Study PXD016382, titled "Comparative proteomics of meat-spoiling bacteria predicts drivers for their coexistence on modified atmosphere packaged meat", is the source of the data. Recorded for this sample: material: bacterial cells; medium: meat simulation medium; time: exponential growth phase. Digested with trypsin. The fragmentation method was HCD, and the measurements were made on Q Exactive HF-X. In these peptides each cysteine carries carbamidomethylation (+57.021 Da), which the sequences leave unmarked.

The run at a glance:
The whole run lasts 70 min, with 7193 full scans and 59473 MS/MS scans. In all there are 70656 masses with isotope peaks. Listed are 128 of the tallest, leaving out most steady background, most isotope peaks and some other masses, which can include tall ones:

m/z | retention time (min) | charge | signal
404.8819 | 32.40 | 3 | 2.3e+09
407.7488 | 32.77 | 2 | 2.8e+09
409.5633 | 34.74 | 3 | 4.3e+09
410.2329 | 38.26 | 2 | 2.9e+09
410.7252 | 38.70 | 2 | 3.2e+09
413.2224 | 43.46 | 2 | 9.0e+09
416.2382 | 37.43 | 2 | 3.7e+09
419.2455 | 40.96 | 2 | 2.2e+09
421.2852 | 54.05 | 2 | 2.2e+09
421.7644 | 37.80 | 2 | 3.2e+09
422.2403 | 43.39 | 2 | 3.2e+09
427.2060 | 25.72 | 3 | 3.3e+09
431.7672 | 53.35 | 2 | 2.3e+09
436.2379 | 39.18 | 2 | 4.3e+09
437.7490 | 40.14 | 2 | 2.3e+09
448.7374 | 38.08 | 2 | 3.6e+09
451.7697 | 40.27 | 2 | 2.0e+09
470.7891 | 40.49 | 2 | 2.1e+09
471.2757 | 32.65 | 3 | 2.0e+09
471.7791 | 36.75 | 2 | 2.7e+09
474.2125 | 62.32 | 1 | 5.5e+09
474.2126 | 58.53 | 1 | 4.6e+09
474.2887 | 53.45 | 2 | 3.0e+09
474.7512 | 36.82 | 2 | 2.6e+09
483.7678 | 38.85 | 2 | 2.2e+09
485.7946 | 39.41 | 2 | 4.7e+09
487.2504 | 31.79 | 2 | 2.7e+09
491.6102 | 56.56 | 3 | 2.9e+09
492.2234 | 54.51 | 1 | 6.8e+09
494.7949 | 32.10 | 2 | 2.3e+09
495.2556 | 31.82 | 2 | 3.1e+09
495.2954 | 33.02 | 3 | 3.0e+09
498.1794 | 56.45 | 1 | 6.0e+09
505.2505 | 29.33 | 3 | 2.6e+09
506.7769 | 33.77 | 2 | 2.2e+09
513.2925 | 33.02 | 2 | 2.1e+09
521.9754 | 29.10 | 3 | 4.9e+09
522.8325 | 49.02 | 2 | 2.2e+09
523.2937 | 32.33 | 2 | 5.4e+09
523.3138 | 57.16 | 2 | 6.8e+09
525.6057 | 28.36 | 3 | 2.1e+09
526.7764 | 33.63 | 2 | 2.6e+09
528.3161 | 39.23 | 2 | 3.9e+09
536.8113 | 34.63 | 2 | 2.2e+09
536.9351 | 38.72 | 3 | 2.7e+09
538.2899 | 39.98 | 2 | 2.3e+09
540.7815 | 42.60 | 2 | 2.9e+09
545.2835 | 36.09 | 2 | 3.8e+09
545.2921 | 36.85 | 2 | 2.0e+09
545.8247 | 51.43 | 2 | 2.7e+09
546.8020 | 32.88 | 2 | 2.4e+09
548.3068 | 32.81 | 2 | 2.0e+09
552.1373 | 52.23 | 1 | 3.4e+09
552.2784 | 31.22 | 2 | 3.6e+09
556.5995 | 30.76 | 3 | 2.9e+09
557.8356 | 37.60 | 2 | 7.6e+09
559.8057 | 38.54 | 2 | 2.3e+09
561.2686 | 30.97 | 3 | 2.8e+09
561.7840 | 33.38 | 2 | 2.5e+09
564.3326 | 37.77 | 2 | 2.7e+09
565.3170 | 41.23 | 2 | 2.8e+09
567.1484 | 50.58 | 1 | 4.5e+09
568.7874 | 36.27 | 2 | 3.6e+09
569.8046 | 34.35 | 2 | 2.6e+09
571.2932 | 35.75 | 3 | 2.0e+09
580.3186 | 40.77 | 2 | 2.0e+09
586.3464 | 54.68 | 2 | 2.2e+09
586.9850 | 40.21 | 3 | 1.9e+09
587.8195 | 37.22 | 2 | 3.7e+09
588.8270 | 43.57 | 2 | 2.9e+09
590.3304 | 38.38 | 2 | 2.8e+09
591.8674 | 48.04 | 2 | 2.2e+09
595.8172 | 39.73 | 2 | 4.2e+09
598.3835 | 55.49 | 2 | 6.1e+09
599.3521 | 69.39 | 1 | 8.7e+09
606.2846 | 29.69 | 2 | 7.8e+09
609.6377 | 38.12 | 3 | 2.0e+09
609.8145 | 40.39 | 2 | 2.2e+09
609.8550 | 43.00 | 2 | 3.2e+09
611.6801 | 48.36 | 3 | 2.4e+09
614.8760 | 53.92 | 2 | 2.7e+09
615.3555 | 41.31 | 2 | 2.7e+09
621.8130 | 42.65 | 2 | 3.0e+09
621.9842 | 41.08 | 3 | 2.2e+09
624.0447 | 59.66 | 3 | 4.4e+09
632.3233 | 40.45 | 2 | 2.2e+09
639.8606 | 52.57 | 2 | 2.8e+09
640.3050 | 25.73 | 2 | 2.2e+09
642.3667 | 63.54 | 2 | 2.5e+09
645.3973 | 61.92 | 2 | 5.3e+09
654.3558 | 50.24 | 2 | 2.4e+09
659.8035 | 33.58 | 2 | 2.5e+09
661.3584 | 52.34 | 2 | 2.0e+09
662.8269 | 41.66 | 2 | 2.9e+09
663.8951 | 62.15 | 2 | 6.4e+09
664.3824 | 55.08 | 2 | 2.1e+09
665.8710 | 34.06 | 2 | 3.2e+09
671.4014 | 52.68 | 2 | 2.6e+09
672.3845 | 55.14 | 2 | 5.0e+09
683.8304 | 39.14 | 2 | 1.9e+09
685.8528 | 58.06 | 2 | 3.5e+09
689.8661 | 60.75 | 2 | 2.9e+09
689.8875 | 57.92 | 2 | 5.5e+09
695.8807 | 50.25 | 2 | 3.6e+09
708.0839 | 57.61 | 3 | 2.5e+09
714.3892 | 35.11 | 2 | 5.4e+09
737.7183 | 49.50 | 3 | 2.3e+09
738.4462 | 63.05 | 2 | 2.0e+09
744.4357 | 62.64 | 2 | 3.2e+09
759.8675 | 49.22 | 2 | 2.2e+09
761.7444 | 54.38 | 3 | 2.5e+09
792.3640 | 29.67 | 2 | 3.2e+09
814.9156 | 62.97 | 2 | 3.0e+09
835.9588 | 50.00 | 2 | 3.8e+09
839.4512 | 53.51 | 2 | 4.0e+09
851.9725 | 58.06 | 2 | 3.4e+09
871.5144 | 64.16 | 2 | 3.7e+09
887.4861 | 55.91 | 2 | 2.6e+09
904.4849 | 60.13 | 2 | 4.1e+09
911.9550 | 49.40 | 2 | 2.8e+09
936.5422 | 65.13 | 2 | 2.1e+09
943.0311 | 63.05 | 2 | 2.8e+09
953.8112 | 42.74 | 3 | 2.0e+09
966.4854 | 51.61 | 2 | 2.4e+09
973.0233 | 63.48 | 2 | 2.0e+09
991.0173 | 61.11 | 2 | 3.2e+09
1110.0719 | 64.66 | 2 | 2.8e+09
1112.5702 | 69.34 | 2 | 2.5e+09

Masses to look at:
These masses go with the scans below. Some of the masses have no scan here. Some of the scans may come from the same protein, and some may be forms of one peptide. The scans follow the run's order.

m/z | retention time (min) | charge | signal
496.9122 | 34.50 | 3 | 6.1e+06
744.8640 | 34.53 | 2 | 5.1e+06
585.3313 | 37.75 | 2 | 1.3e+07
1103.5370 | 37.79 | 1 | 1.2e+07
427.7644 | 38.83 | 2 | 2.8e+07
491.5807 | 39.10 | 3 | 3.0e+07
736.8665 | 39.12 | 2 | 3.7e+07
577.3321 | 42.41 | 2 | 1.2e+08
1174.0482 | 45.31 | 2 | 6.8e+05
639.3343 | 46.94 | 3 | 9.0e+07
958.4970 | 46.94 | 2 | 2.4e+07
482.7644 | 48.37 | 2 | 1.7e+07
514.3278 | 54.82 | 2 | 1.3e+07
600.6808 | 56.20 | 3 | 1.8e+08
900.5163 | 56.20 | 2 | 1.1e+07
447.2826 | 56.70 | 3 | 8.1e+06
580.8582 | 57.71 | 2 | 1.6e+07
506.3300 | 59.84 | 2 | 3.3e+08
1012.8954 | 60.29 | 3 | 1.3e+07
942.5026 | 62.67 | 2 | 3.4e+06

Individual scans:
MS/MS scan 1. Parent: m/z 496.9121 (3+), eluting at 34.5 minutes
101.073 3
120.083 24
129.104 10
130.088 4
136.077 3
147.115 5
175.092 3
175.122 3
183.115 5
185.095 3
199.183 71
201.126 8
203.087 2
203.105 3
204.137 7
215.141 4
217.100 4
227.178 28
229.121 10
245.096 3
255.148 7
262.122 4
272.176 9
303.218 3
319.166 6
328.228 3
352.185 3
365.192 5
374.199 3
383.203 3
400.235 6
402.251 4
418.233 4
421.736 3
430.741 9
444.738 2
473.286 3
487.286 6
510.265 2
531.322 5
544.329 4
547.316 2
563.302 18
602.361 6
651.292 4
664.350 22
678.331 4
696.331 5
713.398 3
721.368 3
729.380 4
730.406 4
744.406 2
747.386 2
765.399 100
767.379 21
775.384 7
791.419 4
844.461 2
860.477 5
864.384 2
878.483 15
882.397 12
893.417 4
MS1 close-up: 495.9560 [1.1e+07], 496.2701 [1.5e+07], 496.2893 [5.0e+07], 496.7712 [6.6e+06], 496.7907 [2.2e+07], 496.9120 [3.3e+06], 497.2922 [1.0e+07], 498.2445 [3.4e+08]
Candidate: HEQNAAFM[Oxidation]AAGIGR, high, 90%
Annotation: y1+ = 175.122, y4+ = 402.251, y5+ = 473.286, y6+ = 544.329, b6+ = 651.292, imm(Q) = 101.073, imm(F) = 120.083
Looks chimeric with: FNQALVDGK/2 at m/z 496.27, with y1+ = 147.115, y2+ = 204.137, b2+ = 262.122, y3+ = 319.166, y4+ = 418.233, y5+ = 531.322, y6+ = 602.361, y8+ = 844.461

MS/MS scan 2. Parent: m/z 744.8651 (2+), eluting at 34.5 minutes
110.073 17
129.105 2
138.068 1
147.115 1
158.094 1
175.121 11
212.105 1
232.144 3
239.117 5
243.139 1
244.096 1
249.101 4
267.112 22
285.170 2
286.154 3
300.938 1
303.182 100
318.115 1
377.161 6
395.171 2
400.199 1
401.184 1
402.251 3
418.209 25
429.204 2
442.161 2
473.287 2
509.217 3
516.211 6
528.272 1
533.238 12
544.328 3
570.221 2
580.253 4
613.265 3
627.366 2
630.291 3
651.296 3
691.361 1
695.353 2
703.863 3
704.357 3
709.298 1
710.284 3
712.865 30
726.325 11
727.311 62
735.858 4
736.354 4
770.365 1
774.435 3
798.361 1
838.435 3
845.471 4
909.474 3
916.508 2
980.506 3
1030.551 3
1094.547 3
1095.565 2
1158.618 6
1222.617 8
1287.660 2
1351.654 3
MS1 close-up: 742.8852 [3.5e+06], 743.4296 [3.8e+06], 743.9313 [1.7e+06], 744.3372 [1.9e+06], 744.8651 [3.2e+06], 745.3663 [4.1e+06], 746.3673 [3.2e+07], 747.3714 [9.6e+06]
Same neutral mass as scan 1, at another charge and at about the same time. Recurring here: that scan's b6+, y1+, y4+, y5+ and y6+.
Candidate: HEQNAAFM[Oxidation]AAGIGR, very high, 99%
Annotation: y1+ = 175.121, y2+ = 232.144, y4+ = 402.251, y5+ = 473.287, y6+ = 544.328, y7+ = 691.361, y8+ = 838.435, y9+ = 909.474, y10+ = 980.506, y11+ = 1094.547, y12+ = 1222.617, y13+ = 1351.654, b2+ = 267.112, b3+ = 395.171, b4+ = 509.217, b5+ = 580.253, b6+ = 651.296, b7+ = 798.361, y1-NH3+ = 158.094, y7-CH4SO+ = 627.366, y8-CH4SO+ = 774.435, y9-CH4SO+ = 845.471, y10-CH4SO+ = 916.508, y11-CH4SO+ = 1030.551, y12-CH4SO+ = 1158.618, y13-CH4SO+ = 1287.660, b2-H2O+ = 249.101, b3-H2O+ = 377.161, a2+ = 239.117, a7+ = 770.365, precursor-CH4SO++ = 712.865, precursor-H2O++ = 735.858, precursor-NH3++ = 736.354, imm(H) = 110.073

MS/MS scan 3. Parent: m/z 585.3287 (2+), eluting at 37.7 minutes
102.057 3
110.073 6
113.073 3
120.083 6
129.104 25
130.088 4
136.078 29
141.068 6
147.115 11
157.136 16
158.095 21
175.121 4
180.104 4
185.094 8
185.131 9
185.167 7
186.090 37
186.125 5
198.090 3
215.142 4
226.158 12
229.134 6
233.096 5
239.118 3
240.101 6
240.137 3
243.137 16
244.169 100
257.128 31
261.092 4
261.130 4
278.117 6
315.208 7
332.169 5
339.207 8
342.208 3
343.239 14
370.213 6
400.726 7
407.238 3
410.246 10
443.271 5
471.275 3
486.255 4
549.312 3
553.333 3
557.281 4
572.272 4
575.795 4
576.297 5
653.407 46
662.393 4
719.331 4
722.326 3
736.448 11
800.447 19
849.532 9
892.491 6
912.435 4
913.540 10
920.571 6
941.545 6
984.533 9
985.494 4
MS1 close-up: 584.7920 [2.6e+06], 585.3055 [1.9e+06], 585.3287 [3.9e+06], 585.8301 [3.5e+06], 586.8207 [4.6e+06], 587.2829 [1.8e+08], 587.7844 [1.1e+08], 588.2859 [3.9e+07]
Candidate: NAAIM[Oxidation]PLQAPK, very high, 99%
Annotation: y1+ = 147.115, y2+ = 244.169, y3+ = 315.208, y4+ = 443.271, y6+ = 653.407, y7+ = 800.447, y7++ = 400.726, b2+ = 186.090, b3+ = 257.128, b4+ = 370.213, y1-H2O+ = 129.104, y1-NH3+ = 130.088, y2-H2O+ = 226.158, y7-CH4SO+ = 736.448, y8-CH4SO+ = 849.532, y9-CH4SO+ = 920.571, b3-H2O+ = 239.118, b3-NH3+ = 240.101, a2+ = 158.095, a3+ = 229.134, precursor-CH4SO++ = 553.333, int AI-CO = 157.136, int AI = 185.131, int IM[Oxidation] = 261.130, int AIM[Oxidation] = 332.169, int PLQ = 339.207, int PLQA = 410.246

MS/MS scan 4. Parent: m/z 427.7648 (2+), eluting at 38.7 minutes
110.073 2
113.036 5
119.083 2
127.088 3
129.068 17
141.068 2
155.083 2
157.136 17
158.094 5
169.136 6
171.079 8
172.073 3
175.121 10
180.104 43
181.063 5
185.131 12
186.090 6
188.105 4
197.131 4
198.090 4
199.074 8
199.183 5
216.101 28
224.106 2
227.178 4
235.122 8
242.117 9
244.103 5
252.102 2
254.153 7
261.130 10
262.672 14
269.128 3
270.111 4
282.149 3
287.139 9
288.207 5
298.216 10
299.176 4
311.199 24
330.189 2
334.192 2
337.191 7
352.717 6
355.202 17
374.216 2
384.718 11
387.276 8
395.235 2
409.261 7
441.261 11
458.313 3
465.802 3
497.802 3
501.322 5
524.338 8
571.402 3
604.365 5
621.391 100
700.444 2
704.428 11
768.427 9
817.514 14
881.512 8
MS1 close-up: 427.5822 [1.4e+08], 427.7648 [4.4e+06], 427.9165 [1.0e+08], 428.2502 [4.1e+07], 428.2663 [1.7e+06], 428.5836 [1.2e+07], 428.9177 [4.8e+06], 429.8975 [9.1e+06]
Candidate: GPELIVAR, high, 90%
Annotation: y1+ = 175.121, y4+ = 458.313, y5+ = 571.402, y6+ = 700.444, b2+ = 155.083, y1-NH3+ = 158.094, a2+ = 127.088
Looks chimeric with: TNAILM[Oxidation]PHVIR/3 at m/z 427.58, with b2+ = 216.101, b3+ = 287.139, y2+ = 288.207, y3+ = 387.276, y4+ = 524.338, y5+ = 621.391, y6+ = 768.427, y7+ = 881.512

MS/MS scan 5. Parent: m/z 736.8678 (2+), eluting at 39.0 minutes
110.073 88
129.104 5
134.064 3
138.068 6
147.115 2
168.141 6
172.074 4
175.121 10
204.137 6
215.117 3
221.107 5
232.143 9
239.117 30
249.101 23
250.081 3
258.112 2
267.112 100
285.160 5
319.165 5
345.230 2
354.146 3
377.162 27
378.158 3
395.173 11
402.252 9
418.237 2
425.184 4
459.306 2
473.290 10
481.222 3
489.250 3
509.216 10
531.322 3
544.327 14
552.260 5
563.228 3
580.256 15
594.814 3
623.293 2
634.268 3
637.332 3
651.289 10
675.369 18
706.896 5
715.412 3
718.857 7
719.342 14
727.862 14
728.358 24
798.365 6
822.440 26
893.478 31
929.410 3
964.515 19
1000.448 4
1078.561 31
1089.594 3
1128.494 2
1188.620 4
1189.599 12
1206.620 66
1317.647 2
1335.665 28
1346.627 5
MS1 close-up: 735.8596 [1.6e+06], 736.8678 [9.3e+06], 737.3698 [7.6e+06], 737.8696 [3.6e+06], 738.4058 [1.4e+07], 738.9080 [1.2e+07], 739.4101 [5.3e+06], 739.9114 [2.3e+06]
Relative to scan 1, the neutral mass is about 15.99 Da lighter. The peaks in common include scan 1's b6+, y1+, y4+, y5+ and y6+.
Candidate: HEQNAAFMAAGIGR, very high, 99%
Annotation: y1+ = 175.121, y2+ = 232.143, y3+ = 345.230, y4+ = 402.252, y5+ = 473.290, y6+ = 544.327, y7+ = 675.369, y8+ = 822.440, y9+ = 893.478, y10+ = 964.515, y11+ = 1078.561, y12+ = 1206.620, y13+ = 1335.665, b2+ = 267.112, b3+ = 395.173, b4+ = 509.216, b5+ = 580.256, b6+ = 651.289, b7+ = 798.365, b8+ = 929.410, b9+ = 1000.448, b11+ = 1128.494, y2-NH3+ = 215.117, y12-NH3+ = 1189.599, y13-H2O+ = 1317.647, b2-H2O+ = 249.101, b3-H2O+ = 377.162, b5-NH3+ = 563.228, b6-NH3+ = 634.268, a2+ = 239.117, a4+ = 481.222, a5+ = 552.260, precursor-H2O++ = 727.862, precursor-NH3++ = 728.358, int EQ = 258.112, imm(H) = 110.073

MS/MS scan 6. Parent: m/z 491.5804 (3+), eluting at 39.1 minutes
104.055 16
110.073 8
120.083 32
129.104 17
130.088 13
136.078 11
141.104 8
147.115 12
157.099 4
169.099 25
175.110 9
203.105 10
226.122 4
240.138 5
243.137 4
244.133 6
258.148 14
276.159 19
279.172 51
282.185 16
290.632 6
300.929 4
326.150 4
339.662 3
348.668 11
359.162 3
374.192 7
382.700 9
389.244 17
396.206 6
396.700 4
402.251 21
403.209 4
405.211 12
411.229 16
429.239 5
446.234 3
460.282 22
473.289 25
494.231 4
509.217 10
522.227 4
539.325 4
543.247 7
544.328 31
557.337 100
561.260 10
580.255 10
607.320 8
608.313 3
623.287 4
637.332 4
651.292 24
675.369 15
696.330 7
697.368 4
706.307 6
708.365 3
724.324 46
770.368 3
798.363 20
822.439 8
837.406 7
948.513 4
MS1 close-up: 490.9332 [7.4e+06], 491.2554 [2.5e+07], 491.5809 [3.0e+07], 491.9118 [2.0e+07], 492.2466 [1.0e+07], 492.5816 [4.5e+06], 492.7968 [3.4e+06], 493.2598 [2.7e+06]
The same neutral mass as scan 5, at another charge and at about the same time. Shared peaks include that scan's b5+, b6+, b7+, y4+, y5+, y6+, y7+ and y8+.
Candidate: HEQNAAFMAAGIGR, very high, 99%
Annotation: y4+ = 402.251, y5+ = 473.289, y6+ = 544.328, y7+ = 675.369, y8+ = 822.439, b4+ = 509.217, b5+ = 580.255, b5++ = 290.632, b6+ = 651.292, b6++ = 326.150, b7+ = 798.363, y8-NH3++ = 403.209, a7+ = 770.368, imm(M) = 104.055, imm(H) = 110.073, imm(F) = 120.083

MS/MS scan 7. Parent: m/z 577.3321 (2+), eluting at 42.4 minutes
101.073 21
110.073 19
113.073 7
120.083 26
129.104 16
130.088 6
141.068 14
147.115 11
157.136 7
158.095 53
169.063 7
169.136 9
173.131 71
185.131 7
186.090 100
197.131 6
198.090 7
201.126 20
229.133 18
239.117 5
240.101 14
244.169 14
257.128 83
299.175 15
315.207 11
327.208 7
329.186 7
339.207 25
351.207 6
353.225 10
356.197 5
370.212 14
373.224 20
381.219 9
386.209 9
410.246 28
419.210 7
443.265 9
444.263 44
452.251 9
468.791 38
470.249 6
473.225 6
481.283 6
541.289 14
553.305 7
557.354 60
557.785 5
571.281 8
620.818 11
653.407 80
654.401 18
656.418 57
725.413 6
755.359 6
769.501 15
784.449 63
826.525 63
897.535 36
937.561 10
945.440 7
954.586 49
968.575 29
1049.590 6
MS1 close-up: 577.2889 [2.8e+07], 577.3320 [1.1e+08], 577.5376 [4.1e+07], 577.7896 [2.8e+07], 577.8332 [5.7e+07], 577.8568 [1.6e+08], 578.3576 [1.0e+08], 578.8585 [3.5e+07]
Relative to scan 3, this peptide measures about 15.99 Da lighter. Recurring here: scan 3's b2+, b3+, b4+, y1+, y2+, y3+, y4+ and y6+. Moved by the same mass: scan 3's y7+ to 784.449.
Candidate: NAAIMPLQAPK, very high, 99%
Annotation: y1+ = 147.115, y2+ = 244.169, y3+ = 315.207, y4+ = 443.265, y6+ = 653.407, y6++ = 327.208, y7+ = 784.449, y8+ = 897.535, y9+ = 968.575, b2+ = 186.090, b3+ = 257.128, b4+ = 370.212, y1-H2O+ = 129.104, y1-NH3+ = 130.088, b2-NH3+ = 169.063, b3-H2O+ = 239.117, b3-NH3+ = 240.101, a2+ = 158.095, a3+ = 229.133, int AI-CO = 157.136, int AI = 185.131, int PLQ = 339.207, int PLQA = 410.246, int MPLQ = 470.249, imm(Q) = 101.073
Looks chimeric with: TVQGLVIAPTR/2 at m/z 577.86, with b2+ = 201.126, b3+ = 329.186, y3+ = 373.224, b4+ = 386.209, y4+ = 444.263, y6+ = 656.418, y7+ = 769.501, y8+ = 826.525, y9+ = 954.586

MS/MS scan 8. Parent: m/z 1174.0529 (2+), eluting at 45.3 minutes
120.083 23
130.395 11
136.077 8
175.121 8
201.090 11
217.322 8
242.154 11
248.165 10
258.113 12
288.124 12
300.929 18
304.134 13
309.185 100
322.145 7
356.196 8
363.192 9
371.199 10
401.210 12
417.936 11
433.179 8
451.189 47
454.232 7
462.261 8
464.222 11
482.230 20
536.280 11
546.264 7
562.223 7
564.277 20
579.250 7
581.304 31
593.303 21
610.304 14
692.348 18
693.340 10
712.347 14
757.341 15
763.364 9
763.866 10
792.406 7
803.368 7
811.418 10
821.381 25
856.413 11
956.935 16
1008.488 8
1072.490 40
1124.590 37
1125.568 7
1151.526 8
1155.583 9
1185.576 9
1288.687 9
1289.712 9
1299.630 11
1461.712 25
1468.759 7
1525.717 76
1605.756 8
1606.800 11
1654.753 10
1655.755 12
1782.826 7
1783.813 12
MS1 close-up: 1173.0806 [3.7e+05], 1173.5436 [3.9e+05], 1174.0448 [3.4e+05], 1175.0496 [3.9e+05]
Candidate: YSAEIQEPENISEVM[Oxidation]SNAYR isolated at M+1, very high, 99%
Annotation: y1+ = 175.121, y5+ = 610.304, y6+ = 757.341, y7+ = 856.413, y9+ = 1072.490, y10+ = 1185.576, y11+ = 1299.630, y13+ = 1525.717, y13++ = 763.364, y14+ = 1654.753, y15+ = 1782.826, b3+ = 322.145, b4+ = 451.189, b5+ = 564.277, b7+ = 821.381, y6-CH4SO+ = 693.340, y9-CH4SO+ = 1008.488, y13-CH4SO+ = 1461.712, b3-H2O+ = 304.134, b4-H2O+ = 433.179, b5-H2O+ = 546.264, b7-H2O+ = 803.368, a5+ = 536.280, int SAE = 288.124, int EIQ = 371.199, int SAEI = 401.210, imm(Y) = 136.077, y13++ isotope = 763.866, y14+ isotope = 1655.755

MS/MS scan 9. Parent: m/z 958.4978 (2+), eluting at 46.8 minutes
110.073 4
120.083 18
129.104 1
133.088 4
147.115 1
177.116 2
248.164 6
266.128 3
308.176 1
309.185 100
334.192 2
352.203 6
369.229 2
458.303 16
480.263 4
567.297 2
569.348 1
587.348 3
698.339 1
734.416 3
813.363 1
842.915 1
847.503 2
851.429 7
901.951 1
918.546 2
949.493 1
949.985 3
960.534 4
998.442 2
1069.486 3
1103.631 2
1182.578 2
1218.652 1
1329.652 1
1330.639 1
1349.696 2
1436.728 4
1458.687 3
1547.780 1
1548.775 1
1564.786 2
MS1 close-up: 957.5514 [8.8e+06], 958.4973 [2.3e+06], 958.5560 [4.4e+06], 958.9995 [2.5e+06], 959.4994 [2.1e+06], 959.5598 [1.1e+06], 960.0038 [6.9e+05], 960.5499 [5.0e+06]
Candidate: LTHQSMDNAALFEPITK, very high, 99%
Annotation: y1+ = 147.115, y2+ = 248.164, y4+ = 458.303, y5+ = 587.348, y6+ = 734.416, y7+ = 847.503, y8+ = 918.546, y10+ = 1103.631, y11+ = 1218.652, y12+ = 1349.696, y13+ = 1436.728, y14+ = 1564.786, y15++ = 851.429, y16++ = 901.951, b3+ = 352.203, b4+ = 480.263, b5+ = 567.297, b6+ = 698.339, b7+ = 813.363, b9+ = 998.442, b10+ = 1069.486, b11+ = 1182.578, b12+ = 1329.652, b13+ = 1458.687, y1-H2O+ = 129.104, y15-NH3++ = 842.915, b3-H2O+ = 334.192, precursor-H2O++ = 949.493, precursor-NH3++ = 949.985, int HQ = 266.128, imm(H) = 110.073, imm(F) = 120.083

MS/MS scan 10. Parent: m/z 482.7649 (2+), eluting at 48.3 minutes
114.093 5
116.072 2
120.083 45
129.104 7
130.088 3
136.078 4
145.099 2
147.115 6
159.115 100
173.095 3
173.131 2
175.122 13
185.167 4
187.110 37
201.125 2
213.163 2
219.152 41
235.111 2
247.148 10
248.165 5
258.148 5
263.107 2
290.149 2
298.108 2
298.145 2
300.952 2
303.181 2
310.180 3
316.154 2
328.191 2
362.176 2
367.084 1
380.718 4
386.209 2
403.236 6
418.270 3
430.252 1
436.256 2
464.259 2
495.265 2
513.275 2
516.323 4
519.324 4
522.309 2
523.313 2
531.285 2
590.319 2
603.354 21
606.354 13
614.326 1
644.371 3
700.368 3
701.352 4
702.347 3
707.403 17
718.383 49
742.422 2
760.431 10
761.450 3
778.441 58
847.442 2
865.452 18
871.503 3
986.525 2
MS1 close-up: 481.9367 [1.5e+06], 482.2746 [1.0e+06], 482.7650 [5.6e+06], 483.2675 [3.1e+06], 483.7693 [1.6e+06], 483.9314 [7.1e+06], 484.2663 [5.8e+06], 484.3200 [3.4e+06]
Candidate: VFDSLLDR, very high, 99%
Annotation: y1+ = 175.122, y2+ = 290.149, y3+ = 403.236, y4+ = 516.323, y5+ = 603.354, y6+ = 718.383, y7+ = 865.452, b2+ = 247.148, b3+ = 362.176, y3-NH3+ = 386.209, y6-H2O+ = 700.368, y6-NH3+ = 701.352, y7-H2O+ = 847.442, a2+ = 219.152, int DSL-H2O = 298.145, int DSL = 316.154, imm(F) = 120.083
Looks chimeric with: FVLVDPALADKEK/3 at m/z 482.28, with y1+ = 147.115, y5+ = 590.319, b7+ = 742.422, y8+ = 871.503, y9+ = 986.525

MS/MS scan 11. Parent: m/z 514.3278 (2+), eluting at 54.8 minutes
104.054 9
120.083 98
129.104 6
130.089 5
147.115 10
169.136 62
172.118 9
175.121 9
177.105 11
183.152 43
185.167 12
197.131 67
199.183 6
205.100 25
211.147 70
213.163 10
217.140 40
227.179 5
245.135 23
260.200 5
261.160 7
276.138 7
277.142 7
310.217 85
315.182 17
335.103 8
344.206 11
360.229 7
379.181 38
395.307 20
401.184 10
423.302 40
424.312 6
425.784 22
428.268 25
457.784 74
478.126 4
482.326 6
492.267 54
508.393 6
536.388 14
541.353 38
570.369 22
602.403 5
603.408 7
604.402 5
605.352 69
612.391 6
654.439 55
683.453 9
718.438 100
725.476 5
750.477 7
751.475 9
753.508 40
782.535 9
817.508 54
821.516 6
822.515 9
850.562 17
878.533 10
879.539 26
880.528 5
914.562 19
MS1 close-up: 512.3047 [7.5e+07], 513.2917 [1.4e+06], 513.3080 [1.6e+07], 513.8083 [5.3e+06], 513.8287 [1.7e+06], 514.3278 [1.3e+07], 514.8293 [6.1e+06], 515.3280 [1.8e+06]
Candidate: LPVLLLGM[Oxidation]R, very high, 99%
Annotation: y1+ = 175.121, y3+ = 379.181, y4+ = 492.267, y5+ = 605.352, y6+ = 718.438, y7+ = 817.508, y8+ = 914.562, y8++ = 457.784, b2+ = 211.147, b3+ = 310.217, b4+ = 423.302, b5+ = 536.388, y3-CH4SO+ = 315.182, y4-CH4SO+ = 428.268, y5-CH4SO+ = 541.353, y6-CH4SO+ = 654.439, y7-CH4SO+ = 753.508, y8-CH4SO+ = 850.562, y8-CH4SO++ = 425.784, a2+ = 183.152, a4+ = 395.307, a5+ = 508.393, precursor-CH4SO++ = 482.326, int PV-CO = 169.136, int VL-CO = 185.167, int PV = 197.131, int LL-CO = 199.183, int VL = 213.163, int LL = 227.179, imm(M) = 104.054
Looks chimeric with: MLVLPIVNK/2 at m/z 513.83, with y1+ = 147.115, b2+ = 245.135, y2+ = 261.160, b3+ = 344.206, y3+ = 360.229, y5+ = 570.369, y6+ = 683.453

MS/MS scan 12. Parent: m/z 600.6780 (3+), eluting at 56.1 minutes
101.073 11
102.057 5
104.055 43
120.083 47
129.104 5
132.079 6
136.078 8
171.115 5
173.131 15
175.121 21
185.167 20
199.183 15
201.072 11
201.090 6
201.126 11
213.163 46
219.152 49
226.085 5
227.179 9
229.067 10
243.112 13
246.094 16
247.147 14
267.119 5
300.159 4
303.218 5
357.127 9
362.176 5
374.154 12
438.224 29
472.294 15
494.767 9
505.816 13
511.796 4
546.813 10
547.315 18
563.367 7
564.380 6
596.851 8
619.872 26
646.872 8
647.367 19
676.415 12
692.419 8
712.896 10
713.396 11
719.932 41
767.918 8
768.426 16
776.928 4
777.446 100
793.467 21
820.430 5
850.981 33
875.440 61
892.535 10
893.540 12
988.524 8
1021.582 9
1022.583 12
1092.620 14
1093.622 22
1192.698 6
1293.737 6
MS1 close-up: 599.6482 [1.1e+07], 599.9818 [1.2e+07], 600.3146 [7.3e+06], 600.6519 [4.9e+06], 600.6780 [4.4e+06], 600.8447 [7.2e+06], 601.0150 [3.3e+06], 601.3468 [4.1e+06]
Relative to scan 10, this peptide measures about 835.50 Da heavier. The peaks in common include scan 10's b2+, b3+ and y1+.
Candidate: VFDSLLDRGPELIVAR, high, 90%
Annotation: y1+ = 175.121, y9++ = 505.816, y11++ = 619.872, y12++ = 676.415, y13++ = 719.932, y14++ = 777.446, y15++ = 850.981, b2+ = 247.147, b3+ = 362.176, a2+ = 219.152, imm(E) = 102.057, imm(F) = 120.083

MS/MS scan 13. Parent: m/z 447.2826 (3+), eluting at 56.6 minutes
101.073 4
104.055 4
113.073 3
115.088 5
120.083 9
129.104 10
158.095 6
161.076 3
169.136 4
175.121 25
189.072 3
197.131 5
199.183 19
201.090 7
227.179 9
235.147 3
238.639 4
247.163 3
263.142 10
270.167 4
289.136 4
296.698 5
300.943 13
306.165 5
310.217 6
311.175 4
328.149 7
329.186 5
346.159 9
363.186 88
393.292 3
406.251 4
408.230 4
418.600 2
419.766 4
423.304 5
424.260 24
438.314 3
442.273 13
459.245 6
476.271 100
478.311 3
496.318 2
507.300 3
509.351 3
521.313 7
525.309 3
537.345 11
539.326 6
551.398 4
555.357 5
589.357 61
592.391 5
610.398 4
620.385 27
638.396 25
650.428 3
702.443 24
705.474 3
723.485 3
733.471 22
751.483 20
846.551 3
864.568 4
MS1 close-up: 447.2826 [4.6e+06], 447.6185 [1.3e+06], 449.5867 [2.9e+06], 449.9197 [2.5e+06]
Candidate: EAKLPVLLLGMR, very high, 99%
Annotation: y1+ = 175.121, y2+ = 306.165, y3+ = 363.186, y4+ = 476.271, y4++ = 238.639, y5+ = 589.357, y6+ = 702.443, b2+ = 201.090, b3+ = 329.186, b4+ = 442.273, b5+ = 539.326, b5++ = 270.167, b6+ = 638.396, b7+ = 751.483, b8+ = 864.568, y1-NH3+ = 158.095, y2-NH3+ = 289.136, y3-NH3+ = 346.159, y4-NH3+ = 459.245, b3-H2O+ = 311.175, b4-H2O+ = 424.260, b5-H2O+ = 521.313, b6-H2O+ = 620.385, b7-H2O+ = 733.471, b8-H2O+ = 846.551, a6+ = 610.398, a7+ = 723.485, int GM-CO = 161.076, int PV-CO = 169.136, int GM = 189.072, int PV = 197.131, int LL-CO = 199.183, int LL = 227.179, int LPV = 310.217, int LPVL = 423.304, int KLPV = 438.314, imm(M) = 104.055

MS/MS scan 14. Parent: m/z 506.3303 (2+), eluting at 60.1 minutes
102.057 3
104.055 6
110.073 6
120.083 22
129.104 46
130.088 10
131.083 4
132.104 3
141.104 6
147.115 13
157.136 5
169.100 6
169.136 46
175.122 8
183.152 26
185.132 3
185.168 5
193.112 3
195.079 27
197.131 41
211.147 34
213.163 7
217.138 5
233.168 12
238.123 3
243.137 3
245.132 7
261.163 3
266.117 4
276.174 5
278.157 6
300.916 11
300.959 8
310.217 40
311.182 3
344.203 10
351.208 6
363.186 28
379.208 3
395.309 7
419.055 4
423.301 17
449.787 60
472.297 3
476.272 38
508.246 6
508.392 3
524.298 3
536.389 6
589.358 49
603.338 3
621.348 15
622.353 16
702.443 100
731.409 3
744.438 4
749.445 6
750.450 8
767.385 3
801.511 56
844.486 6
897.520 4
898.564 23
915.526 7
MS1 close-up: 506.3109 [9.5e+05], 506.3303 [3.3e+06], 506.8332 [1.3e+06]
Relative to scan 11, the neutral mass is about 16.00 Da lighter. The peaks in common include that scan's b2+, b3+, b4+, b5+ and y1+. Shifted by that mass: that scan's y3+ to 363.186, y4+ to 476.272, y5+ to 589.358, y6+ to 702.443, y7+ to 801.511.
Candidate: LPVLLLGMR, very high, 99%
Annotation: y1+ = 175.122, y3+ = 363.186, y4+ = 476.272, y5+ = 589.358, y6+ = 702.443, y7+ = 801.511, y8+ = 898.564, y8++ = 449.787, b2+ = 211.147, b3+ = 310.217, b4+ = 423.301, b5+ = 536.389, a2+ = 183.152, a4+ = 395.309, a5+ = 508.392, int PV-CO = 169.136, int VL-CO = 185.168, int PV = 197.131, int VL = 213.163, imm(M) = 104.055

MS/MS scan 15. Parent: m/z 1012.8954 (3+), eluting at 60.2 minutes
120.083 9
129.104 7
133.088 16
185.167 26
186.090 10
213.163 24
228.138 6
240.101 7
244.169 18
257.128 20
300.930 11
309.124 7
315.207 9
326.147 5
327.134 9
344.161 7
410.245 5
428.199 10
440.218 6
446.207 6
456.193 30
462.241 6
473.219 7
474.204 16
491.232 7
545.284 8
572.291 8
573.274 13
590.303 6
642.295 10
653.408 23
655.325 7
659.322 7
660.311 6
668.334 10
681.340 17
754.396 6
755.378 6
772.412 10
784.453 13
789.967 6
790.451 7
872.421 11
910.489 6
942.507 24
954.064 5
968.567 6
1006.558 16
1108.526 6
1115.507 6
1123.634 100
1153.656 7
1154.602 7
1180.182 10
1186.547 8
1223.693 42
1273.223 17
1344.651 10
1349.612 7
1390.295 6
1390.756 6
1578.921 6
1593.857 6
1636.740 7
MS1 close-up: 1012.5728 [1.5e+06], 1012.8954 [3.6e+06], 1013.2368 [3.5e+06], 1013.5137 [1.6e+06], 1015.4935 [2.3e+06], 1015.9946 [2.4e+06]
Candidate: QGASFVSIPQDVIDSPIKNAAIMPLQAPK isolated at M+1, high, 90%
Annotation: y2+ = 244.169, y3+ = 315.207, y6+ = 653.408, y7+ = 784.453, y9+ = 968.567, y11+ = 1153.656, y15+ = 1578.921, y15++ = 789.967, y21++ = 1123.634, y22++ = 1180.182, y23++ = 1223.693, y24++ = 1273.223, b2+ = 186.090, b3+ = 257.128, b4+ = 344.161, b5+ = 491.232, b6+ = 590.303, y1-H2O+ = 129.104, b3-NH3+ = 240.101, b4-H2O+ = 326.147, b4-NH3+ = 327.134, b5-H2O+ = 473.219, b5-NH3+ = 474.204, b6-H2O+ = 572.291, b6-NH3+ = 573.274, b7-H2O+ = 659.322, b7-NH3+ = 660.311, b8-H2O+ = 772.412, precursor-H2O+++ = 1006.558, int VI-CO = 185.167, int VI = 213.163, int PLQA = 410.245, int PQDV = 440.218, int PQDVID = 668.334, imm(F) = 120.083

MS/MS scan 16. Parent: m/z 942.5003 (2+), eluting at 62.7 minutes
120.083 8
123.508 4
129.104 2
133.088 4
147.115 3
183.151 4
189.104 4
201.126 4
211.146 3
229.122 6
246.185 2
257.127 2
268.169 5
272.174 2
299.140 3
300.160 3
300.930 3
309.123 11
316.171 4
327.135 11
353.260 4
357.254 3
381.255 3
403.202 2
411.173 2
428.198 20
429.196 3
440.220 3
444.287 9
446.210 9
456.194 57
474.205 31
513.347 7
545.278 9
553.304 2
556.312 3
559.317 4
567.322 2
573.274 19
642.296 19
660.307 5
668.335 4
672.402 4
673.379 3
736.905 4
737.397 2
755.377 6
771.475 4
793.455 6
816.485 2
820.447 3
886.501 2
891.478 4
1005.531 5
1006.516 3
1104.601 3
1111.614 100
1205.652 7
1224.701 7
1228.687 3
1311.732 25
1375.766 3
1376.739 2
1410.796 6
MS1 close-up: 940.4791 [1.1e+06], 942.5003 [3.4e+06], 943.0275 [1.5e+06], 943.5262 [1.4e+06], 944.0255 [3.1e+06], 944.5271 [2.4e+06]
Candidate: [Gln->pyro-Glu]-QGASFVSIPQDVIDSPIK, very high, 99%
Annotation: y1+ = 147.115, y3+ = 357.254, y4+ = 444.287, y5+ = 559.317, y6+ = 672.402, y7+ = 771.475, y8+ = 886.501, y10+ = 1111.614, y10++ = 556.312, y11+ = 1224.701, y12+ = 1311.732, y13+ = 1410.796, b4+ = 327.135, b5+ = 474.205, b6+ = 573.274, b7+ = 660.307, y1-H2O+ = 129.104, b4-H2O+ = 309.123, b5-H2O+ = 456.194, b7-H2O+ = 642.296, b8-H2O+ = 755.377, a4+ = 299.140, a5+ = 446.210, a6+ = 545.278, int IP-CO = 183.151, int SI = 201.126, int IP = 211.146, int PQDV = 440.220, int PQDVI = 553.304, int PQDVID = 668.335, imm(F) = 120.083
Looks chimeric with: DLAPLGITVNAFCPGIVK/2 at m/z 943.03, with b2+ = 229.122, y2+ = 246.185, b3+ = 300.160, y5+ = 513.347, b6+ = 567.322, y6+ = 673.379, y7+ = 820.447, y9+ = 1005.531, y10+ = 1104.601, y11+ = 1205.652, y13+ = 1375.766

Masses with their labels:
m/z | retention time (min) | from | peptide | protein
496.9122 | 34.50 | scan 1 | HEQNAAFM[Oxidation]AAGIGR | Acetolactate synthase AlsS (A0A5F0MCT4)
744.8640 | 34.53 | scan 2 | HEQNAAFM[Oxidation]AAGIGR | Acetolactate synthase AlsS (A0A5F0MCT4)
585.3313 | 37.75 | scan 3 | NAAIM[Oxidation]PLQAPK | Acetolactate synthase AlsS (A0A5F0MCT4)
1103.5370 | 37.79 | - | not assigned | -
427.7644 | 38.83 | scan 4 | GPELIVAR | Acetolactate synthase AlsS (A0A5F0MCT4)
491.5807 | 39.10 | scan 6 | HEQNAAFMAAGIGR | Acetolactate synthase AlsS (A0A5F0MCT4)
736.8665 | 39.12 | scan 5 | HEQNAAFMAAGIGR | Acetolactate synthase AlsS (A0A5F0MCT4)
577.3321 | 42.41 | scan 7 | NAAIMPLQAPK | Acetolactate synthase AlsS (A0A5F0MCT4)
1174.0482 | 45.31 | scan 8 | YSAEIQEPENISEVM[Oxidation]SNAYR isolated at M+1 | Acetolactate synthase AlsS (A0A5F0MCT4)
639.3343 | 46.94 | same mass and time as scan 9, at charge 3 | LTHQSMDNAALFEPITK | Acetolactate synthase AlsS (A0A5F0MCT4)
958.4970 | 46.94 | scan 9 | LTHQSMDNAALFEPITK | Acetolactate synthase AlsS (A0A5F0MCT4)
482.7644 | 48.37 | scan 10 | VFDSLLDR | Acetolactate synthase AlsS (A0A5F0MCT4)
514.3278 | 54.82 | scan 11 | LPVLLLGM[Oxidation]R | Acetolactate synthase AlsS (A0A5F0MCT4)
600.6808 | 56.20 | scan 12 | VFDSLLDRGPELIVAR | Acetolactate synthase AlsS (A0A5F0MCT4)
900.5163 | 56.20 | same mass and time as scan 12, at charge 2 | VFDSLLDRGPELIVAR | Acetolactate synthase AlsS (A0A5F0MCT4)
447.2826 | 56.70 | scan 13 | EAKLPVLLLGMR | Acetolactate synthase AlsS (A0A5F0MCT4)
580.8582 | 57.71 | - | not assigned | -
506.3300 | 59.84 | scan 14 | LPVLLLGMR | Acetolactate synthase AlsS (A0A5F0MCT4)
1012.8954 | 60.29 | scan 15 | QGASFVSIPQDVIDSPIKNAAIMPLQAPK isolated at M+1 | Acetolactate synthase AlsS (A0A5F0MCT4)
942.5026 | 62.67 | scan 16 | [Gln->pyro-Glu]-QGASFVSIPQDVIDSPIK | Acetolactate synthase AlsS (A0A5F0MCT4)

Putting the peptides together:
- Scans 1, 2, 3, 4, 5, 6, 7, 8, 9, 10, 11, 12, 13, 14, 15 and 16: 11 peptides of Acetolactate synthase AlsS (CKN69_12080, A0A5F0MCT4). These scans cover residues 35-64, 112-148, 155-183 and 201-212 of its 554 residues.